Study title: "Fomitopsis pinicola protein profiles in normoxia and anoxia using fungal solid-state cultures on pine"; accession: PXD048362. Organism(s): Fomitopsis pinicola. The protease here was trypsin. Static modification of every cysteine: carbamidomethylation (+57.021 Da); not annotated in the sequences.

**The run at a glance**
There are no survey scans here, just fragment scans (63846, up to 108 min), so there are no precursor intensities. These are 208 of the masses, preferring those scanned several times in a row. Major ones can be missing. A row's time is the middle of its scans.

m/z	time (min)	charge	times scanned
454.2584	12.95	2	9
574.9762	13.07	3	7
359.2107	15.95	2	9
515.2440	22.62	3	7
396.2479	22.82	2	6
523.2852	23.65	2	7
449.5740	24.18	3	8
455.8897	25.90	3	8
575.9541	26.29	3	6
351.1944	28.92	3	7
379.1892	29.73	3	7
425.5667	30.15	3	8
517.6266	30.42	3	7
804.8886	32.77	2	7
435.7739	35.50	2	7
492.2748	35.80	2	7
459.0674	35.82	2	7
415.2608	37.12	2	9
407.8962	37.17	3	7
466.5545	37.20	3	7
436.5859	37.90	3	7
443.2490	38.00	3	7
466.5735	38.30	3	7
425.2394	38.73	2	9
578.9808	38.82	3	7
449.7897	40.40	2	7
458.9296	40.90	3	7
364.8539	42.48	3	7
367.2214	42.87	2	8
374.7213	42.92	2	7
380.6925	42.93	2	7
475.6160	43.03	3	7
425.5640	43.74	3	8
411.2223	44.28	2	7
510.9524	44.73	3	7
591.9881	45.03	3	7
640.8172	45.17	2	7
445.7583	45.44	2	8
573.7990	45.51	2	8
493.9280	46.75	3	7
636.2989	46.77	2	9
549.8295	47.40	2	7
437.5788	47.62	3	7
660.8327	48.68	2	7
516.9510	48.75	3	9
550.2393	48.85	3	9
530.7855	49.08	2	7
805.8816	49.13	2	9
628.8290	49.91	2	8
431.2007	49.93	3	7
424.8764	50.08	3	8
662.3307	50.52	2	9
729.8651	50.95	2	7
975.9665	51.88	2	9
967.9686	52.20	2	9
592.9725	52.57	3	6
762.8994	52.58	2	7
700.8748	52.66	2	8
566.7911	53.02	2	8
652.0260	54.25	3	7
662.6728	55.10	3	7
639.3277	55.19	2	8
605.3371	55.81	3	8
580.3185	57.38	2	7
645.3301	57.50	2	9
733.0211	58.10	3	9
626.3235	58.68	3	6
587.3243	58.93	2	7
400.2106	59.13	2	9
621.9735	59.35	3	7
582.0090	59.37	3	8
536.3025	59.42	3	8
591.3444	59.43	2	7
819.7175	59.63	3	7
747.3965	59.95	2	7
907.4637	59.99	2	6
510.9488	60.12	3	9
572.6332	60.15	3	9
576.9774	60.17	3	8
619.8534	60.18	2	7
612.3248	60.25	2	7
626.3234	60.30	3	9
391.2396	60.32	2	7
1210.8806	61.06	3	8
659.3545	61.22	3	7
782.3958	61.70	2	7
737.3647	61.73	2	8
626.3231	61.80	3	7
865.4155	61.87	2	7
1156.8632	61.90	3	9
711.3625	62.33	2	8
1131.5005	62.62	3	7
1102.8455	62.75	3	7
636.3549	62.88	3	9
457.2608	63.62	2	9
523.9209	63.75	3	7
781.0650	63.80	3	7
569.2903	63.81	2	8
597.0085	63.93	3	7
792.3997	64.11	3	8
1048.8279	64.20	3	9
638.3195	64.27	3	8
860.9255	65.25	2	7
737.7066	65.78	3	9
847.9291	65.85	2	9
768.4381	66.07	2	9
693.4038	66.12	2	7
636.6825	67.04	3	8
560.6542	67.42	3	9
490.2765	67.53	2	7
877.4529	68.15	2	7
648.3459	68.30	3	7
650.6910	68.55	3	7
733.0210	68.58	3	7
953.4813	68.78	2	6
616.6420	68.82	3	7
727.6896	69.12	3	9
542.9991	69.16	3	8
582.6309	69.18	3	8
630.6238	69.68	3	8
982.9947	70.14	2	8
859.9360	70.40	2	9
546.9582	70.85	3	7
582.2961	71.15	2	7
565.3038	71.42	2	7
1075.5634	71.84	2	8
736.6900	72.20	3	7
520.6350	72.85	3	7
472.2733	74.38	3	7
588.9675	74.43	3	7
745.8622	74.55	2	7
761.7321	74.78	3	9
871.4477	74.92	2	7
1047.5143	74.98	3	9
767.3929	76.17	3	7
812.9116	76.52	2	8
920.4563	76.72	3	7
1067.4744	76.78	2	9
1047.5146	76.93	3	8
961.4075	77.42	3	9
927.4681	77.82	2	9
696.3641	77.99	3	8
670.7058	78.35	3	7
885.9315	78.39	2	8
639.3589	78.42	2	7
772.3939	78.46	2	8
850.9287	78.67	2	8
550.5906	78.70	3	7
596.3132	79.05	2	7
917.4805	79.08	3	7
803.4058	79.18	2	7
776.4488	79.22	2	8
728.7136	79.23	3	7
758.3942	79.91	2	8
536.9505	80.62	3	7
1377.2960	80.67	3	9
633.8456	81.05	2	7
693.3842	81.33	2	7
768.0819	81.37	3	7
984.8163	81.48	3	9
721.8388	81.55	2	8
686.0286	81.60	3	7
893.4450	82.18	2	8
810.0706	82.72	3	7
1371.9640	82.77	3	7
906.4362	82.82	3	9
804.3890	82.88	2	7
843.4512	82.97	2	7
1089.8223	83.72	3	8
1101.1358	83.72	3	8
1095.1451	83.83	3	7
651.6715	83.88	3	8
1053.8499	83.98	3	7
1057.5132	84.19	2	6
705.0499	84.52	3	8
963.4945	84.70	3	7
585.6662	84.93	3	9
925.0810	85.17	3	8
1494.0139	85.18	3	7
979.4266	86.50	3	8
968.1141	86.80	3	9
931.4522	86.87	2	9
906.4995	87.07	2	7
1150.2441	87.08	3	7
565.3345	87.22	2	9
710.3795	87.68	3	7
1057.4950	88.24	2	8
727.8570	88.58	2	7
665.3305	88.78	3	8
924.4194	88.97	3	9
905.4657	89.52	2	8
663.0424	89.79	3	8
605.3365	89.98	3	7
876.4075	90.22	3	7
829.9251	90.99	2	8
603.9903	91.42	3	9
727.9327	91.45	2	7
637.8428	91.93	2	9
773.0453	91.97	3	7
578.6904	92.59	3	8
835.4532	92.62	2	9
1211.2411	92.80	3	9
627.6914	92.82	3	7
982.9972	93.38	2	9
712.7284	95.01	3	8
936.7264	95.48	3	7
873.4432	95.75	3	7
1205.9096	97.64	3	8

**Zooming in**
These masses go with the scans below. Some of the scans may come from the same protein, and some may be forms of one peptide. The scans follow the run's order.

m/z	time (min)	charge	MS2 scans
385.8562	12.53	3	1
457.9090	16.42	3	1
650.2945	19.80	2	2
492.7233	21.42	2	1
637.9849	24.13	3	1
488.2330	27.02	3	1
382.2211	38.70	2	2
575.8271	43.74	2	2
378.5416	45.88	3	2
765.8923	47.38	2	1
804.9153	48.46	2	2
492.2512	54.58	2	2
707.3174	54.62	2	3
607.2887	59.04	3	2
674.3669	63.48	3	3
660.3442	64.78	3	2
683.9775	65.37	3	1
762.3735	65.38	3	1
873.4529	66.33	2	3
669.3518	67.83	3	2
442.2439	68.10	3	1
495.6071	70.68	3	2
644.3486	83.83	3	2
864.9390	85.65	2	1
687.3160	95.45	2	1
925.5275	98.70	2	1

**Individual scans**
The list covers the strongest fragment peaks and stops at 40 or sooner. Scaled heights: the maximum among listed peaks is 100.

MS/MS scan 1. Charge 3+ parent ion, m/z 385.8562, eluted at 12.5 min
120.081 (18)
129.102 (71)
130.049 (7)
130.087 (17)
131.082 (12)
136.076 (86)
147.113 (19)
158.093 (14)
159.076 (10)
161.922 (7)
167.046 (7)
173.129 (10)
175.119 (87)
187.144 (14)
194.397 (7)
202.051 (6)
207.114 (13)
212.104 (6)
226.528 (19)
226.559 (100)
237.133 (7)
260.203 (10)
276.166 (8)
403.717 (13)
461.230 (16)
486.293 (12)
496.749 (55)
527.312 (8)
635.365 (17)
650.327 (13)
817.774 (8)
Annotated peaks: 175.119 (y1); 276.166 (y2); 650.327 (y6); 403.717 (y7 2+); 461.230 (y8 2+); 496.749 (y9 2+); 158.093 (y1-NH3); 207.114 (a2); 212.104 (PGG internal); 136.076 (immonium Y)
Top candidate: YADRPGGYTR
Est. probability: 99%
Also possible: -
From: Ribosomal protein L17 (FOMPIDRAFT_1022093, S8EI69, Fomitopsis schrenkii)

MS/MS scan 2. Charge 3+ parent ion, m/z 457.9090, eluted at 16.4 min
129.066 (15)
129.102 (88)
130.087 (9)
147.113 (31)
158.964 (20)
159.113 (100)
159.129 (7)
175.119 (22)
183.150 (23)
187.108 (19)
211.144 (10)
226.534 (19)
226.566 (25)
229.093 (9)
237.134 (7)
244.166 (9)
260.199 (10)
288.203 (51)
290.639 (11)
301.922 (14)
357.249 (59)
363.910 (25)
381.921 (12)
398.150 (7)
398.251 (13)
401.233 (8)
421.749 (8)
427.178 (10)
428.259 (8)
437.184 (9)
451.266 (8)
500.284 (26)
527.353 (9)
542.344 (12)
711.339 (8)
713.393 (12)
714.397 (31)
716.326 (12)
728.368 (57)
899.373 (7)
Annotated peaks: 147.113 (y1); 260.199 (y2); 357.249 (y3); 527.353 (y5); 129.066 (b2); 716.326 (b7); 129.102 (y1-H2O); 130.087 (y1-NH3); 899.373 (b9-NH3)
Top candidate: AGEKESNEAVPIK
Est. probability: 99%
Also possible: -
From: S1 motif domain-containing protein (FOMPIDRAFT_1030975, S8E3E3, Fomitopsis schrenkii)

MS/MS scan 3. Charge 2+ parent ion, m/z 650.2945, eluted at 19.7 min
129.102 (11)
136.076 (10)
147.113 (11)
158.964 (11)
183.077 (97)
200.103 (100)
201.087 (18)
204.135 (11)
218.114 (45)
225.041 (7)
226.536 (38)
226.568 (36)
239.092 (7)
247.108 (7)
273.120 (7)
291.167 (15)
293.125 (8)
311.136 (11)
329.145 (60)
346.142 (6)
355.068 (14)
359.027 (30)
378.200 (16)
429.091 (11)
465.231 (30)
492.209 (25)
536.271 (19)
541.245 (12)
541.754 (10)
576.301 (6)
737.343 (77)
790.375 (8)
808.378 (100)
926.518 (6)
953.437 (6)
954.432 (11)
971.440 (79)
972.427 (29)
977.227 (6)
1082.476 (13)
Annotated peaks: 147.113 (y1); 204.135 (y2); 291.167 (y3); 378.200 (y4); 465.231 (y5); 536.271 (y6); 737.343 (y8); 808.378 (y9); 971.440 (y10); 201.087 (b2); 329.145 (b3); 492.209 (b4); 129.102 (y1-H2O); 790.375 (y9-H2O); 953.437 (y10-H2O); 1082.476 (y11-NH3); 541.245 (y11-H2O 2+); 183.077 (b2-H2O); 311.136 (b3-H2O); 200.103 (AQ internal); 273.120 (ASN internal); 136.076 (immonium Y)
Top candidate: [Acetyl]-SAQYASNASSSGK
Est. probability: 99%
Also possible: -
From: Thiolase (FOMPIDRAFT_1029944, S8E9B6, Fomitopsis schrenkii)

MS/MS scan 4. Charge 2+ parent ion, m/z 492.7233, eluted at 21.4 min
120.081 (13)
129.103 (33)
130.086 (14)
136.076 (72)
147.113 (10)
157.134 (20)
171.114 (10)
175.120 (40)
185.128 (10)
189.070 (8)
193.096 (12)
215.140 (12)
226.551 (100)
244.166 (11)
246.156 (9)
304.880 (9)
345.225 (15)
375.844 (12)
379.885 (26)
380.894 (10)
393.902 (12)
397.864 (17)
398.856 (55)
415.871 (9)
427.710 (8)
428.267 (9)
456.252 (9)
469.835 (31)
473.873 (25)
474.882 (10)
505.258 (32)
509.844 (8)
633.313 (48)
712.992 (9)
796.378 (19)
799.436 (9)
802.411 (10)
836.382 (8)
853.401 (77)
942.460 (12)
Annotated peaks: 175.120 (y1); 345.225 (y3); 505.258 (y4); 633.313 (y5); 796.378 (y6); 853.401 (y7); 189.070 (b2); 836.382 (y7-NH3); 136.076 (immonium Y)
Top candidate: MGYQCAVR
Est. probability: 99%
Also possible: -
From: Eukaryotic translation initiation factor 3 subunit I (TIF34, S8EPW0, Fomitopsis schrenkii)

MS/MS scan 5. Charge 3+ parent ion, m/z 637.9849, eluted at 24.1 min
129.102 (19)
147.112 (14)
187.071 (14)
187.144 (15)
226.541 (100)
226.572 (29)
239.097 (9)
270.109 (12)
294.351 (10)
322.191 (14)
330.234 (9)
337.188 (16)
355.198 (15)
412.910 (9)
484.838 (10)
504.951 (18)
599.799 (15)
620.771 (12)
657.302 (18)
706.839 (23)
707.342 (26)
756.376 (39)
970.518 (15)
Annotated peaks: 147.112 (y1); 599.799 (y11 2+); 657.302 (y12 2+); 706.839 (y13 2+); 756.376 (y14 2+); 187.071 (b2); 129.102 (y1-H2O); 270.109 (b3-H2O); 707.342 (y13 2+ 13C)
Top candidate: EGTIVVDHDDGVRDGVTK
Est. probability: 90%
Also possible: -
From: Thiolase (FOMPIDRAFT_1029944, S8E9B6, Fomitopsis schrenkii)

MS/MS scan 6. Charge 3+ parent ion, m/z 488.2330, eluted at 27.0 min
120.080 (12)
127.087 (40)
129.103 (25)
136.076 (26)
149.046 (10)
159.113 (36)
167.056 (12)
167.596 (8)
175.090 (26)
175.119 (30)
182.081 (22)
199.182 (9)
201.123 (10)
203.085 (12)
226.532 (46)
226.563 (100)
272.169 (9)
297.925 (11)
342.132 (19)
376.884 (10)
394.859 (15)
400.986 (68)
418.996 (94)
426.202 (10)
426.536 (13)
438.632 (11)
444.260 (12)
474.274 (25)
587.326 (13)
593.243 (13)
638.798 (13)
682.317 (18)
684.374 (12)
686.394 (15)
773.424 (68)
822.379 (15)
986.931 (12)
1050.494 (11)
Annotated peaks: 175.119 (y1); 593.243 (y4); 822.379 (y6); 1050.494 (y8); 638.798 (y10 2+); 426.202 (y10 3+); 682.317 (y11 2+); 159.113 (a2); 426.536 (y10 3+ 13C)
Top candidate: VSPEDITKCEER
Est. probability: 90%
Also possible: -
From: S1 motif domain-containing protein (FOMPIDRAFT_1030975, S8E3E3, Fomitopsis schrenkii)

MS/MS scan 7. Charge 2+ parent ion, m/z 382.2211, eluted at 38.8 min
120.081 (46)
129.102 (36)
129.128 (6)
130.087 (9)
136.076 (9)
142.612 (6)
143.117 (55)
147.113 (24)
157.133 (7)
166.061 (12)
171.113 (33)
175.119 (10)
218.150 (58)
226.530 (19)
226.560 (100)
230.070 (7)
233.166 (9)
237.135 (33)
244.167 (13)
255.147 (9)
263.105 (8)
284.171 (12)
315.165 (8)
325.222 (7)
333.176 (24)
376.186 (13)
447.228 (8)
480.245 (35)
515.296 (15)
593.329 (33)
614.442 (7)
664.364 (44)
Annotated peaks: 147.113 (y1); 218.150 (y2); 333.176 (y3); 480.245 (y4); 593.329 (y5); 664.364 (y6); 171.113 (b2); 129.102 (y1-H2O); 130.087 (y1-NH3); 315.165 (y3-H2O); 143.117 (a2); 376.186 (LFD internal); 120.081 (immonium F)
Top candidate: VALFDAK
Est. probability: 99%
Also possible: -
From: Eukaryotic translation initiation factor 3 subunit I (TIF34, S8EPW0, Fomitopsis schrenkii)

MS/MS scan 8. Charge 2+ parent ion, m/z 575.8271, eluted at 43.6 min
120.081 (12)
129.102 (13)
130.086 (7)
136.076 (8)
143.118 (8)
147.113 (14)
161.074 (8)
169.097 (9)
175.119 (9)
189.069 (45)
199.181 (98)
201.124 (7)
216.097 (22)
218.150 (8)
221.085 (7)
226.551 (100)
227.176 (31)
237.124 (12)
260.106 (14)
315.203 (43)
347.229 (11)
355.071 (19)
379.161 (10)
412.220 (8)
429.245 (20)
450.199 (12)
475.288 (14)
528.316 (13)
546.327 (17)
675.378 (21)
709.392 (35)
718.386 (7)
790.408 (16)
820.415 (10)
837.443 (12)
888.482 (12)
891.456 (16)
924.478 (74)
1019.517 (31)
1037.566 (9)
Annotated peaks: 147.113 (y1); 347.229 (y3); 475.288 (y4); 546.327 (y5); 709.392 (y6); 837.443 (y7); 924.478 (y8); 1037.566 (y9); 227.176 (b2); 891.456 (b8); 129.102 (y1-H2O); 130.086 (y1-NH3); 528.316 (y5-H2O); 820.415 (y7-NH3); 199.181 (a2); 201.124 (LS internal); 216.097 (SQ internal); 379.161 (SQY internal); 450.199 (SQYA internal); 136.076 (immonium Y)
Top candidate: LLSQYAQSLK
Est. probability: 99%
Also possible: -
From: T-complex protein 1 subunit delta (DAEQUDRAFT_724274, A0A165RZ13, Daedalea quercina)
Likely co-fragmented peptide: MGATDFVNPAK, 2+, precursor 575.78. Ions: 189.069 (b2); 218.150 (y2); 260.106 (b3); 315.203 (y3); 429.245 (y4); 790.408 (y7); 1019.517 (y10)

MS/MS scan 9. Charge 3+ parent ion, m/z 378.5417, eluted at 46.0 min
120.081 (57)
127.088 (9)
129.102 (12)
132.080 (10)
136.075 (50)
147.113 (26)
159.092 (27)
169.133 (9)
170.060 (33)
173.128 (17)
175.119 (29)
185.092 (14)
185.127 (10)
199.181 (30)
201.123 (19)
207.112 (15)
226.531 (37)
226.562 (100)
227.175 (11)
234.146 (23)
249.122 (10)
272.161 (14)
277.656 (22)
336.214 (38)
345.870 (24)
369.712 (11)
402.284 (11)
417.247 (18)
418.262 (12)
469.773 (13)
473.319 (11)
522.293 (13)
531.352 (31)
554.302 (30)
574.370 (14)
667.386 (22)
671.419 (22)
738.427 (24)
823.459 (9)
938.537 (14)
Annotated peaks: 175.119 (y1); 402.284 (y3); 473.319 (y4); 574.370 (y5); 671.419 (y6); 336.214 (y6 2+); 272.161 (TAV internal); 120.081 (immonium F); 159.092 (immonium W)
Top candidate: WEFPTAVKR
Est. probability: 99%
Also possible: -
From: Eukaryotic translation initiation factor 3 subunit I (TIF34, S8EPW0, Fomitopsis schrenkii)
Likely co-fragmented peptide: VPSLAIHLER, 3+, precursor 378.89. Ions: 417.247 (y3); 554.302 (y4); 667.386 (y5); 738.427 (y6); 938.537 (y8)

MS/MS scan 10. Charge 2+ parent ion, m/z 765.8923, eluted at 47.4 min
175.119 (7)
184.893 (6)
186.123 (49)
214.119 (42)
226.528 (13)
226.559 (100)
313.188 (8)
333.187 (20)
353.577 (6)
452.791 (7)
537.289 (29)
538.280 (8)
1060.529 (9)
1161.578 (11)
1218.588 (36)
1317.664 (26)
Annotated peaks: 175.119 (y1); 333.187 (y3); 1060.529 (y9); 1161.578 (y10); 1218.588 (y11); 1317.664 (y12); 214.119 (b2); 313.188 (b3); 186.123 (a2)
Top candidate: NVVGTDQEELIGTR
Est. probability: 90%
Also possible: -
From: non-specific serine/threonine protein kinase (FOMPIDRAFT_1046722, S8EK84, Fomitopsis schrenkii)

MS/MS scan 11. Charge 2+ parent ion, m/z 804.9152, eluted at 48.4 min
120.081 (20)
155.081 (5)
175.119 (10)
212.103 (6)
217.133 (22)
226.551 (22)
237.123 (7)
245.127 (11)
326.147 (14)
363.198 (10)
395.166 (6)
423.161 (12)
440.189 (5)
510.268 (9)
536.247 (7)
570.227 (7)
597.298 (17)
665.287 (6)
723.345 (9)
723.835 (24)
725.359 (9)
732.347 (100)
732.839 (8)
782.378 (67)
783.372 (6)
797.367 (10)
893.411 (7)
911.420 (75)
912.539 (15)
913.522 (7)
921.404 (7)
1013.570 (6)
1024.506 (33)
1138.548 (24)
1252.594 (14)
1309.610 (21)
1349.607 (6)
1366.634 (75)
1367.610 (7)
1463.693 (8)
Annotated peaks: 175.119 (y1); 912.539 (y9); 1013.570 (y10); 237.123 (a2)
Top candidate: TYTTETPLNSAAIAR
Est. probability: 60%
Also possible: WRAIERAYAESTR 10%
From: Eukaryotic translation initiation factor 3 subunit I (TIF34, S8EPW0, Fomitopsis schrenkii), if the peptide is right

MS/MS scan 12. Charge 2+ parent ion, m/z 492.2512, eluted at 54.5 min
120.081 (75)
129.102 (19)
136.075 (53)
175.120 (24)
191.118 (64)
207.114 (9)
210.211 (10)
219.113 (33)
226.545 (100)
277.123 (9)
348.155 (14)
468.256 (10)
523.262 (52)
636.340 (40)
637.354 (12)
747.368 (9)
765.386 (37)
Annotated peaks: 175.120 (y1); 523.262 (y5); 636.340 (y6); 765.386 (y7); 219.113 (b2); 348.155 (b3); 747.368 (y7-H2O); 191.118 (a2); 120.081 (immonium F)
Top candidate: AFEIGSGFR
Est. probability: 99%
Also possible: -
From: Chorismate synthase (FOMPIDRAFT_1127222, S8F8U7, Fomitopsis schrenkii)

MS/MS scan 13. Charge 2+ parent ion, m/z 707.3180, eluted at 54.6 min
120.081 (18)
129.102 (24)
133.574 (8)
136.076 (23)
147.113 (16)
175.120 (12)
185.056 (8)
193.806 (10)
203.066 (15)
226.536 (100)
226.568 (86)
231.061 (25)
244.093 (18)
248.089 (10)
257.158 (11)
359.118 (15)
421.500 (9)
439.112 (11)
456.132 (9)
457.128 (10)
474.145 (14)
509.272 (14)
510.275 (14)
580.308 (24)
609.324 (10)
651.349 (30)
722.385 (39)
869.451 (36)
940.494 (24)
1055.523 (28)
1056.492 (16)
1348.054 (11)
Annotated peaks: 147.113 (y1); 509.272 (y4); 580.308 (y5); 651.349 (y6); 722.385 (y7); 869.451 (y8); 940.494 (y9); 1055.523 (y10); 231.061 (b2); 359.118 (b3); 474.145 (b4); 129.102 (y1-H2O); 456.132 (b4-H2O); 457.128 (b4-NH3); 203.066 (a2); 244.093 (DQ internal); 120.081 (immonium F)
Top candidate: DDQDAFAAASFQK
Est. probability: 99%
Also possible: -
From: Thiolase (FOMPIDRAFT_1029944, S8E9B6, Fomitopsis schrenkii)

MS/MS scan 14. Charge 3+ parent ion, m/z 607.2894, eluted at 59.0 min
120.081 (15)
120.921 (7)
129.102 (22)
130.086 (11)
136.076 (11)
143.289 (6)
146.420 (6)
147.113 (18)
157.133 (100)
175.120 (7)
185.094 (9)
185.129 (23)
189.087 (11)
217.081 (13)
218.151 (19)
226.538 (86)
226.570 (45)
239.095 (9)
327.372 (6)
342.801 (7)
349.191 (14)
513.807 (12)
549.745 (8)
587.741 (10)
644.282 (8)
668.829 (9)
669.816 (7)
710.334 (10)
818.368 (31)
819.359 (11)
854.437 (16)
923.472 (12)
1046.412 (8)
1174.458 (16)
Annotated peaks: 147.113 (y1); 218.151 (y2); 349.191 (y3); 923.472 (y8); 710.334 (y12 2+); 818.368 (y14 2+); 185.129 (b2); 129.102 (y1-H2O); 130.086 (y1-NH3); 157.133 (a2); 189.087 (SE-CO internal); 217.081 (SE internal); 120.081 (immonium F)
Top candidate: AISETEEHDFAQLMAK
Est. probability: 90%
Also possible: -
From: S1 motif domain-containing protein (FOMPIDRAFT_1030975, S8E3E3, Fomitopsis schrenkii)

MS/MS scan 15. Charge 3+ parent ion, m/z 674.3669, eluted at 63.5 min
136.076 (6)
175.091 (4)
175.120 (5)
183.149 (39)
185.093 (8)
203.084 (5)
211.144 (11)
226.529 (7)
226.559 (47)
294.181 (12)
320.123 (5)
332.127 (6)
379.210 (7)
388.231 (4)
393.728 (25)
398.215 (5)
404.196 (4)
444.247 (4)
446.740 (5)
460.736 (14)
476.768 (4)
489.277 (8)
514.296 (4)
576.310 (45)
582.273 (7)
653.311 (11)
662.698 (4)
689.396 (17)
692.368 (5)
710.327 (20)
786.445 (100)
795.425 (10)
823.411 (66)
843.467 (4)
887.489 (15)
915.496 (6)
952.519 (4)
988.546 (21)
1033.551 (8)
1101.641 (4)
Annotated peaks: 175.120 (y1); 988.546 (y9); 1101.641 (y10); 203.084 (b2); 332.127 (b3); 582.273 (b5); 653.311 (b6); 710.327 (b7); 823.411 (b8); 460.736 (b9 2+); 1033.551 (b10); 175.091 (a2); 379.210 (LHAG internal)
Top candidate: MAELHAGIPISTPISTINR
Est. probability: 98%
Also possible: -
From: Thiolase (FOMPIDRAFT_1029944, S8E9B6, Fomitopsis schrenkii)

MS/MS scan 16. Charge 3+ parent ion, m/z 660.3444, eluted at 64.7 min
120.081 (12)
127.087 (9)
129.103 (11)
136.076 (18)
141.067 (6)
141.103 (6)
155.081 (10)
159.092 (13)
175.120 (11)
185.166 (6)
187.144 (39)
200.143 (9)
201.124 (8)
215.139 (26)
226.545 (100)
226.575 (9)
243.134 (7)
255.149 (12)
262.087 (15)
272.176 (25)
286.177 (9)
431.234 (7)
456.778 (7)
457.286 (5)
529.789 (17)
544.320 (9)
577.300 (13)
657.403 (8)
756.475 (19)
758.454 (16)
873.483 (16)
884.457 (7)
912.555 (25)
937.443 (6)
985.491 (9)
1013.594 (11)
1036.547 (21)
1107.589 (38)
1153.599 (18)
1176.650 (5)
Annotated peaks: 912.555 (y9); 456.778 (y9 2+); 1013.594 (y10); 1176.650 (y11); 129.103 (y1-H2O); 136.076 (immonium Y)
Top candidate: ADIELTCYTPAGIDAIKK
Est. probability: 60%
Also possible: -
From: S1 motif domain-containing protein (FOMPIDRAFT_1030975, S8E3E3, Fomitopsis schrenkii), if the peptide is right

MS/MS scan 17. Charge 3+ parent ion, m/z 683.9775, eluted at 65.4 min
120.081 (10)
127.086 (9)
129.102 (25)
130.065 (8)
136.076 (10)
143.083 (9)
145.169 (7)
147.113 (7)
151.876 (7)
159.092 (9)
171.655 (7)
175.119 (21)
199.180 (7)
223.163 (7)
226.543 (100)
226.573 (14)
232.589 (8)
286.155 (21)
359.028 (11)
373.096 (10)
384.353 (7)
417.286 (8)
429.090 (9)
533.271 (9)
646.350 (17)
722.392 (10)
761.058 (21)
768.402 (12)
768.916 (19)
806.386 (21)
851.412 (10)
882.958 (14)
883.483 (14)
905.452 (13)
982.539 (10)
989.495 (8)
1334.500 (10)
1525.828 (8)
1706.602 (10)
Annotated peaks: 175.119 (y1); 533.271 (y4); 646.350 (y5); 806.386 (y6); 905.452 (y7); 286.155 (y2-NH3); 159.092 (immonium W)
Top candidate: VAWSEDDDQVVCITEQR
Est. probability: 90%
Also possible: -
From: Eukaryotic translation initiation factor 3 subunit I (TIF34, S8EPW0, Fomitopsis schrenkii)

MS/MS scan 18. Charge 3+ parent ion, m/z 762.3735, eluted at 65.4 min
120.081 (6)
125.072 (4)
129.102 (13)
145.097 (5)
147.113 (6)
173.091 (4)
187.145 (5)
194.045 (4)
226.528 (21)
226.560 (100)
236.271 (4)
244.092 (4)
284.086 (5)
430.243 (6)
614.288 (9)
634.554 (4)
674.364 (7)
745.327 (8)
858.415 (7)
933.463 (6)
Annotated peaks: 147.113 (y1); 614.288 (y6); 745.327 (y7); 858.415 (y8); 173.091 (b2); 933.463 (b17 2+); 129.102 (y1-H2O); 145.097 (a2); 120.081 (immonium F)
Top candidate: ATLCSFAHTPDLILMGHESGK
Est. probability: 90%
Also possible: -
From: Eukaryotic translation initiation factor 3 subunit I (TIF34, S8EPW0, Fomitopsis schrenkii)

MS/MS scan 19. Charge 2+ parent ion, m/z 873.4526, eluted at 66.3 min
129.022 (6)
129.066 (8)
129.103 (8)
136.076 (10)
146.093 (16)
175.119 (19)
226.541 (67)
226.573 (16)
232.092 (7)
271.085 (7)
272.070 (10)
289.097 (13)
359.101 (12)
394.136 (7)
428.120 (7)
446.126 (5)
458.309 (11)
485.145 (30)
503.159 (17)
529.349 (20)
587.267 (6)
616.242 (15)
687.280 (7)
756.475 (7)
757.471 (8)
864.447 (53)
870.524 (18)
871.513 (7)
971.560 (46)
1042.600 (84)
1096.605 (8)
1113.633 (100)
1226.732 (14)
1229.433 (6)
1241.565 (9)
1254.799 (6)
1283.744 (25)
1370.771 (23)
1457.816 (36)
Annotated peaks: 175.119 (y1); 458.309 (y4); 529.349 (y5); 756.475 (y7); 870.524 (y8); 971.560 (y9); 1042.600 (y10); 1113.633 (y11); 1226.732 (y12); 1283.744 (y13); 1370.771 (y14); 1457.816 (y15); 289.097 (b2); 1096.605 (y11-NH3); 271.085 (b2-H2O); 272.070 (b2-NH3); 359.101 (b3-NH3); 446.126 (b4-NH3); 503.159 (b5-NH3); 616.242 (b6-NH3); 687.280 (b7-NH3); 864.447 (precursor-H2O 2+); 129.066 (AG internal); 232.092 (SSG internal)
Top candidate: QCSSGLAATNNIAGLIR
Est. probability: 99%
Also possible: -
From: Thiolase (FOMPIDRAFT_1029944, S8E9B6, Fomitopsis schrenkii)

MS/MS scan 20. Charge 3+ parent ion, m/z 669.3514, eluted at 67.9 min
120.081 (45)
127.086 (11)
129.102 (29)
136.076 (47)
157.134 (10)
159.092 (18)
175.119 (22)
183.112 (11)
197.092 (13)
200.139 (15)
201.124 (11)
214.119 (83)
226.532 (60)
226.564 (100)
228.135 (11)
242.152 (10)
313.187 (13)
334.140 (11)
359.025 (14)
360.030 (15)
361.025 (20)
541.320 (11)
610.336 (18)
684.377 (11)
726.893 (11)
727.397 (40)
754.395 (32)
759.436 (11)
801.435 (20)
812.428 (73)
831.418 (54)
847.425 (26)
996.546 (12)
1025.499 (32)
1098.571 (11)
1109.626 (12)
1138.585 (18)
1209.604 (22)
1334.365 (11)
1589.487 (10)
Annotated peaks: 175.119 (y1); 831.418 (y8); 1025.499 (y10); 1138.585 (y11); 1209.604 (y12); 754.395 (y16 2+); 847.425 (y17 2+); 214.119 (b2); 313.187 (b3); 197.092 (b2-NH3); 684.377 (b14-H2O 2+); 242.152 (GAI internal); 159.092 (immonium W)
Top candidate: VNVWGGAIALGHPLGCTGAR
Est. probability: 90%
Also possible: -
From: Thiolase (FOMPIDRAFT_1029944, S8E9B6, Fomitopsis schrenkii)

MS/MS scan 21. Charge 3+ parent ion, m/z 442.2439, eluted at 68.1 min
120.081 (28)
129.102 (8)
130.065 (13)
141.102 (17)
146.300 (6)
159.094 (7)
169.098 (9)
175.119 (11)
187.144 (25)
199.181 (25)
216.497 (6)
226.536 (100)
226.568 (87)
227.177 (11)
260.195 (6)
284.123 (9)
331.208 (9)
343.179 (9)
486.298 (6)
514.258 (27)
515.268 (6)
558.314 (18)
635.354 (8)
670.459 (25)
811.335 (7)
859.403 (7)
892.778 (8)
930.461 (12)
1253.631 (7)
Annotated peaks: 175.119 (y1); 558.314 (y4); 930.461 (y7); 514.258 (y8 2+); 227.177 (b2); 199.181 (a2); 284.123 (PAD internal); 120.081 (immonium F); 159.094 (immonium W)
Top candidate: LLAPADWHVFR
Est. probability: 99%
Also possible: -
From: non-specific serine/threonine protein kinase (FOMPIDRAFT_1046722, S8EK84, Fomitopsis schrenkii)

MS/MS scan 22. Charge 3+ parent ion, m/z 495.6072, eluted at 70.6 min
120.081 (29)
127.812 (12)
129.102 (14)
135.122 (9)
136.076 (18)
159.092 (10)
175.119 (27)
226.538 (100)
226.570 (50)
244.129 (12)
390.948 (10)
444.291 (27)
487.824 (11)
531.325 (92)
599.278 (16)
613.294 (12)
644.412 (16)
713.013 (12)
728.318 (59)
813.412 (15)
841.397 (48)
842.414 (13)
Annotated peaks: 175.119 (y1); 444.291 (y4); 531.325 (y5); 644.412 (y6); 599.278 (b5); 728.318 (b6); 841.397 (b7); 813.412 (a7); 244.129 (SGV internal)
Top candidate: DTRPEELLSGVLR
Est. probability: 75%
Also possible: DTRPEEILSGVLR 25%
From: Thiolase (FOMPIDRAFT_1029944, S8E9B6, Fomitopsis schrenkii)

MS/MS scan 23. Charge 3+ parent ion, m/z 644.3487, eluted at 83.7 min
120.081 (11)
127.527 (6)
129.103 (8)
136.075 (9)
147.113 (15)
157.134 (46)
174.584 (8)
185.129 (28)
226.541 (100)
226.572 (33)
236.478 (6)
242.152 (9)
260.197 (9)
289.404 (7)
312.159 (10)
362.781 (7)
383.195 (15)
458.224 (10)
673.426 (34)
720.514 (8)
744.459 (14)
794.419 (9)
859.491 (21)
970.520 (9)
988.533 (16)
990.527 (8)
Annotated peaks: 147.113 (y1); 260.197 (y2); 673.426 (y7); 744.459 (y8); 859.491 (y9); 988.533 (y10); 185.129 (b2); 129.103 (y1-H2O); 970.520 (y10-H2O); 383.195 (b4-H2O); 157.134 (a2); 242.152 (IQ internal); 458.224 (ESIQ internal)
Top candidate: AIESIQSTIEDAGGSLVIK
Est. probability: 90%
Also possible: -
From: S1 motif domain-containing protein (FOMPIDRAFT_1030975, S8E3E3, Fomitopsis schrenkii)

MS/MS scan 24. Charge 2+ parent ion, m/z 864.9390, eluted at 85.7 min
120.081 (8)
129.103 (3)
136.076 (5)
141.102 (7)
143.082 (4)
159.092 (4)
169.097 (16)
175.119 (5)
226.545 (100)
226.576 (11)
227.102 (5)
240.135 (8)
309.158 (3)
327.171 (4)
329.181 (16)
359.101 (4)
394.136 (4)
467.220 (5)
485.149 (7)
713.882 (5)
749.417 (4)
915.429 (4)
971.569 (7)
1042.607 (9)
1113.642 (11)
Against scan 19, the neutral mass is about 17.03 Da lighter. Shared peaks include scan 19's y1, y9, y10 and y11.
Annotated peaks: 175.119 (y1); 971.569 (y9); 1042.607 (y10); 1113.642 (y11); 359.101 (b3); 485.149 (b5-H2O)
Top candidate: [Gln->pyro-Glu]-QCSSGLAATNNIAGLIR
Est. probability: 90%
Also possible: -
From: Thiolase (FOMPIDRAFT_1029944, S8E9B6, Fomitopsis schrenkii)

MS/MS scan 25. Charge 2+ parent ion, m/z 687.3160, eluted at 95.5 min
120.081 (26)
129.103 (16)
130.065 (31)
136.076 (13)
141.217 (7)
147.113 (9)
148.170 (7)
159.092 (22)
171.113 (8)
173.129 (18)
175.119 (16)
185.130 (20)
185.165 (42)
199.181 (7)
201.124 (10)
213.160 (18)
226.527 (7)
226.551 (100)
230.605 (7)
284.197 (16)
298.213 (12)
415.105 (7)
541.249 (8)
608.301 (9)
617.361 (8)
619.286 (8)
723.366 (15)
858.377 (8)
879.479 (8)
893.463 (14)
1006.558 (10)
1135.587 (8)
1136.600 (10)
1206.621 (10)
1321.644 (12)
Annotated peaks: nothing assigned
Top candidate: unidentified

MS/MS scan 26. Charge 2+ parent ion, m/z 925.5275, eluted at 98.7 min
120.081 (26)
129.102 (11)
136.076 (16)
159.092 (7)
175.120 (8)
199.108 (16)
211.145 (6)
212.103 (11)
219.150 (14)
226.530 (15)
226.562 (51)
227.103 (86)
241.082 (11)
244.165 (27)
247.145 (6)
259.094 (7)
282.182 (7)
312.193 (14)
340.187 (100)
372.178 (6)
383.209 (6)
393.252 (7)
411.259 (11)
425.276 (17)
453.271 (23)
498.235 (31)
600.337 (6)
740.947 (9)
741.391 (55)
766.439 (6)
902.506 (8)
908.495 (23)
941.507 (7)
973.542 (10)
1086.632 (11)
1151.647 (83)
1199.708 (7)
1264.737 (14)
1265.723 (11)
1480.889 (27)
Annotated peaks: 244.165 (y2); 741.391 (y6); 941.507 (y8); 1151.647 (y10); 1264.737 (y11); 247.145 (b2); 129.102 (y1-H2O); 219.150 (a2); 312.193 (PLT internal); 340.187 (PEI internal); 383.209 (VPW internal); 411.259 (PLTV internal); 425.276 (LPLT internal); 453.271 (PEIL internal); 498.235 (PWVD internal); 120.081 (immonium F); 159.092 (immonium W)
Top candidate: FVPEILPLTVPWVDPK
Est. probability: 90%
Also possible: -
From: Thiolase (FOMPIDRAFT_1029944, S8E9B6, Fomitopsis schrenkii)

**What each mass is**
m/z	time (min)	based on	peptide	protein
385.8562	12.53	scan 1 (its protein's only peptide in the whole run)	YADRPGGYTR	Ribosomal protein L17 (S8EI69) (rests on one peptide)
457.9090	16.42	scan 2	AGEKESNEAVPIK	S1 motif domain-containing protein (S8E3E3)
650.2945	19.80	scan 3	[Acetyl]-SAQYASNASSSGK	Thiolase (S8E9B6)
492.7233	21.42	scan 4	MGYQCAVR	TIF34
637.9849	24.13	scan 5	EGTIVVDHDDGVRDGVTK	Thiolase (S8E9B6)
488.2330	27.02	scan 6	VSPEDITKCEER	S1 motif domain-containing protein (S8E3E3)
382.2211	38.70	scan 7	VALFDAK	TIF34
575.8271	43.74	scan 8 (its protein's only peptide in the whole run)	LLSQYAQSLK	T-complex protein 1 subunit delta (A0A165RZ13) (rests on one peptide)
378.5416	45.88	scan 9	WEFPTAVKR	TIF34
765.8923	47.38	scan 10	NVVGTDQEELIGTR	non-specific serine/threonine protein kinase (S8EK84)
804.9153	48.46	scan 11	TYTTETPLNSAAIAR (uncertain)	TIF34, if the peptide is right
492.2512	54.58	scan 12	AFEIGSGFR	Chorismate synthase (S8F8U7)
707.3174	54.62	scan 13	DDQDAFAAASFQK	Thiolase (S8E9B6)
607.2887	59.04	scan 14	AISETEEHDFAQLMAK	S1 motif domain-containing protein (S8E3E3)
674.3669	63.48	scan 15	MAELHAGIPISTPISTINR	Thiolase (S8E9B6)
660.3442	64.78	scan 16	ADIELTCYTPAGIDAIKK (uncertain)	S1 motif domain-containing protein (S8E3E3), if the peptide is right
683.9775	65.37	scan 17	VAWSEDDDQVVCITEQR	TIF34
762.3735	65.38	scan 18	ATLCSFAHTPDLILMGHESGK	TIF34
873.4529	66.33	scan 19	QCSSGLAATNNIAGLIR	Thiolase (S8E9B6)
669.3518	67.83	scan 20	VNVWGGAIALGHPLGCTGAR	Thiolase (S8E9B6)
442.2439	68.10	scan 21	LLAPADWHVFR	non-specific serine/threonine protein kinase (S8EK84)
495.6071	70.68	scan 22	DTRPEELLSGVLR (I or L uncertain)	Thiolase (S8E9B6)
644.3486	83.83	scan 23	AIESIQSTIEDAGGSLVIK	S1 motif domain-containing protein (S8E3E3)
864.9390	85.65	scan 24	[Gln->pyro-Glu]-QCSSGLAATNNIAGLIR	Thiolase (S8E9B6)
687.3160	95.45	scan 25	not assigned	-
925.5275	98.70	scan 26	FVPEILPLTVPWVDPK	Thiolase (S8E9B6)

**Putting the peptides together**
- Scans 2, 6, 14 and 23: 4 peptides of S1 motif domain-containing protein (FOMPIDRAFT_1030975, S8E3E3, Fomitopsis schrenkii). These scans cover residues 85-96, 228-240, 268-286 and 291-306 of its 324 residues. Scan 16 may belong here too.
- Scans 3, 5, 13, 15, 19, 20, 22, 24 and 26: 8 peptides of Thiolase (FOMPIDRAFT_1029944, S8E9B6, Fomitopsis schrenkii). These scans cover residues 2-14, 45-57, 90-125, 186-198, 208-223, 227-244 and 356-375 of its 412 residues.
- Scans 4, 7, 9, 17 and 18: 5 peptides of Eukaryotic translation initiation factor 3 subunit I (TIF34, S8EPW0, Fomitopsis schrenkii). These scans cover residues 98-131 and 159-186 of its 342 residues. Scan 11 may belong here too.
- Scans 10 and 21: 2 peptides of non-specific serine/threonine protein kinase (FOMPIDRAFT_1046722, S8EK84, Fomitopsis schrenkii). These scans cover residues 535-548 and 552-562 of its 1917 residues.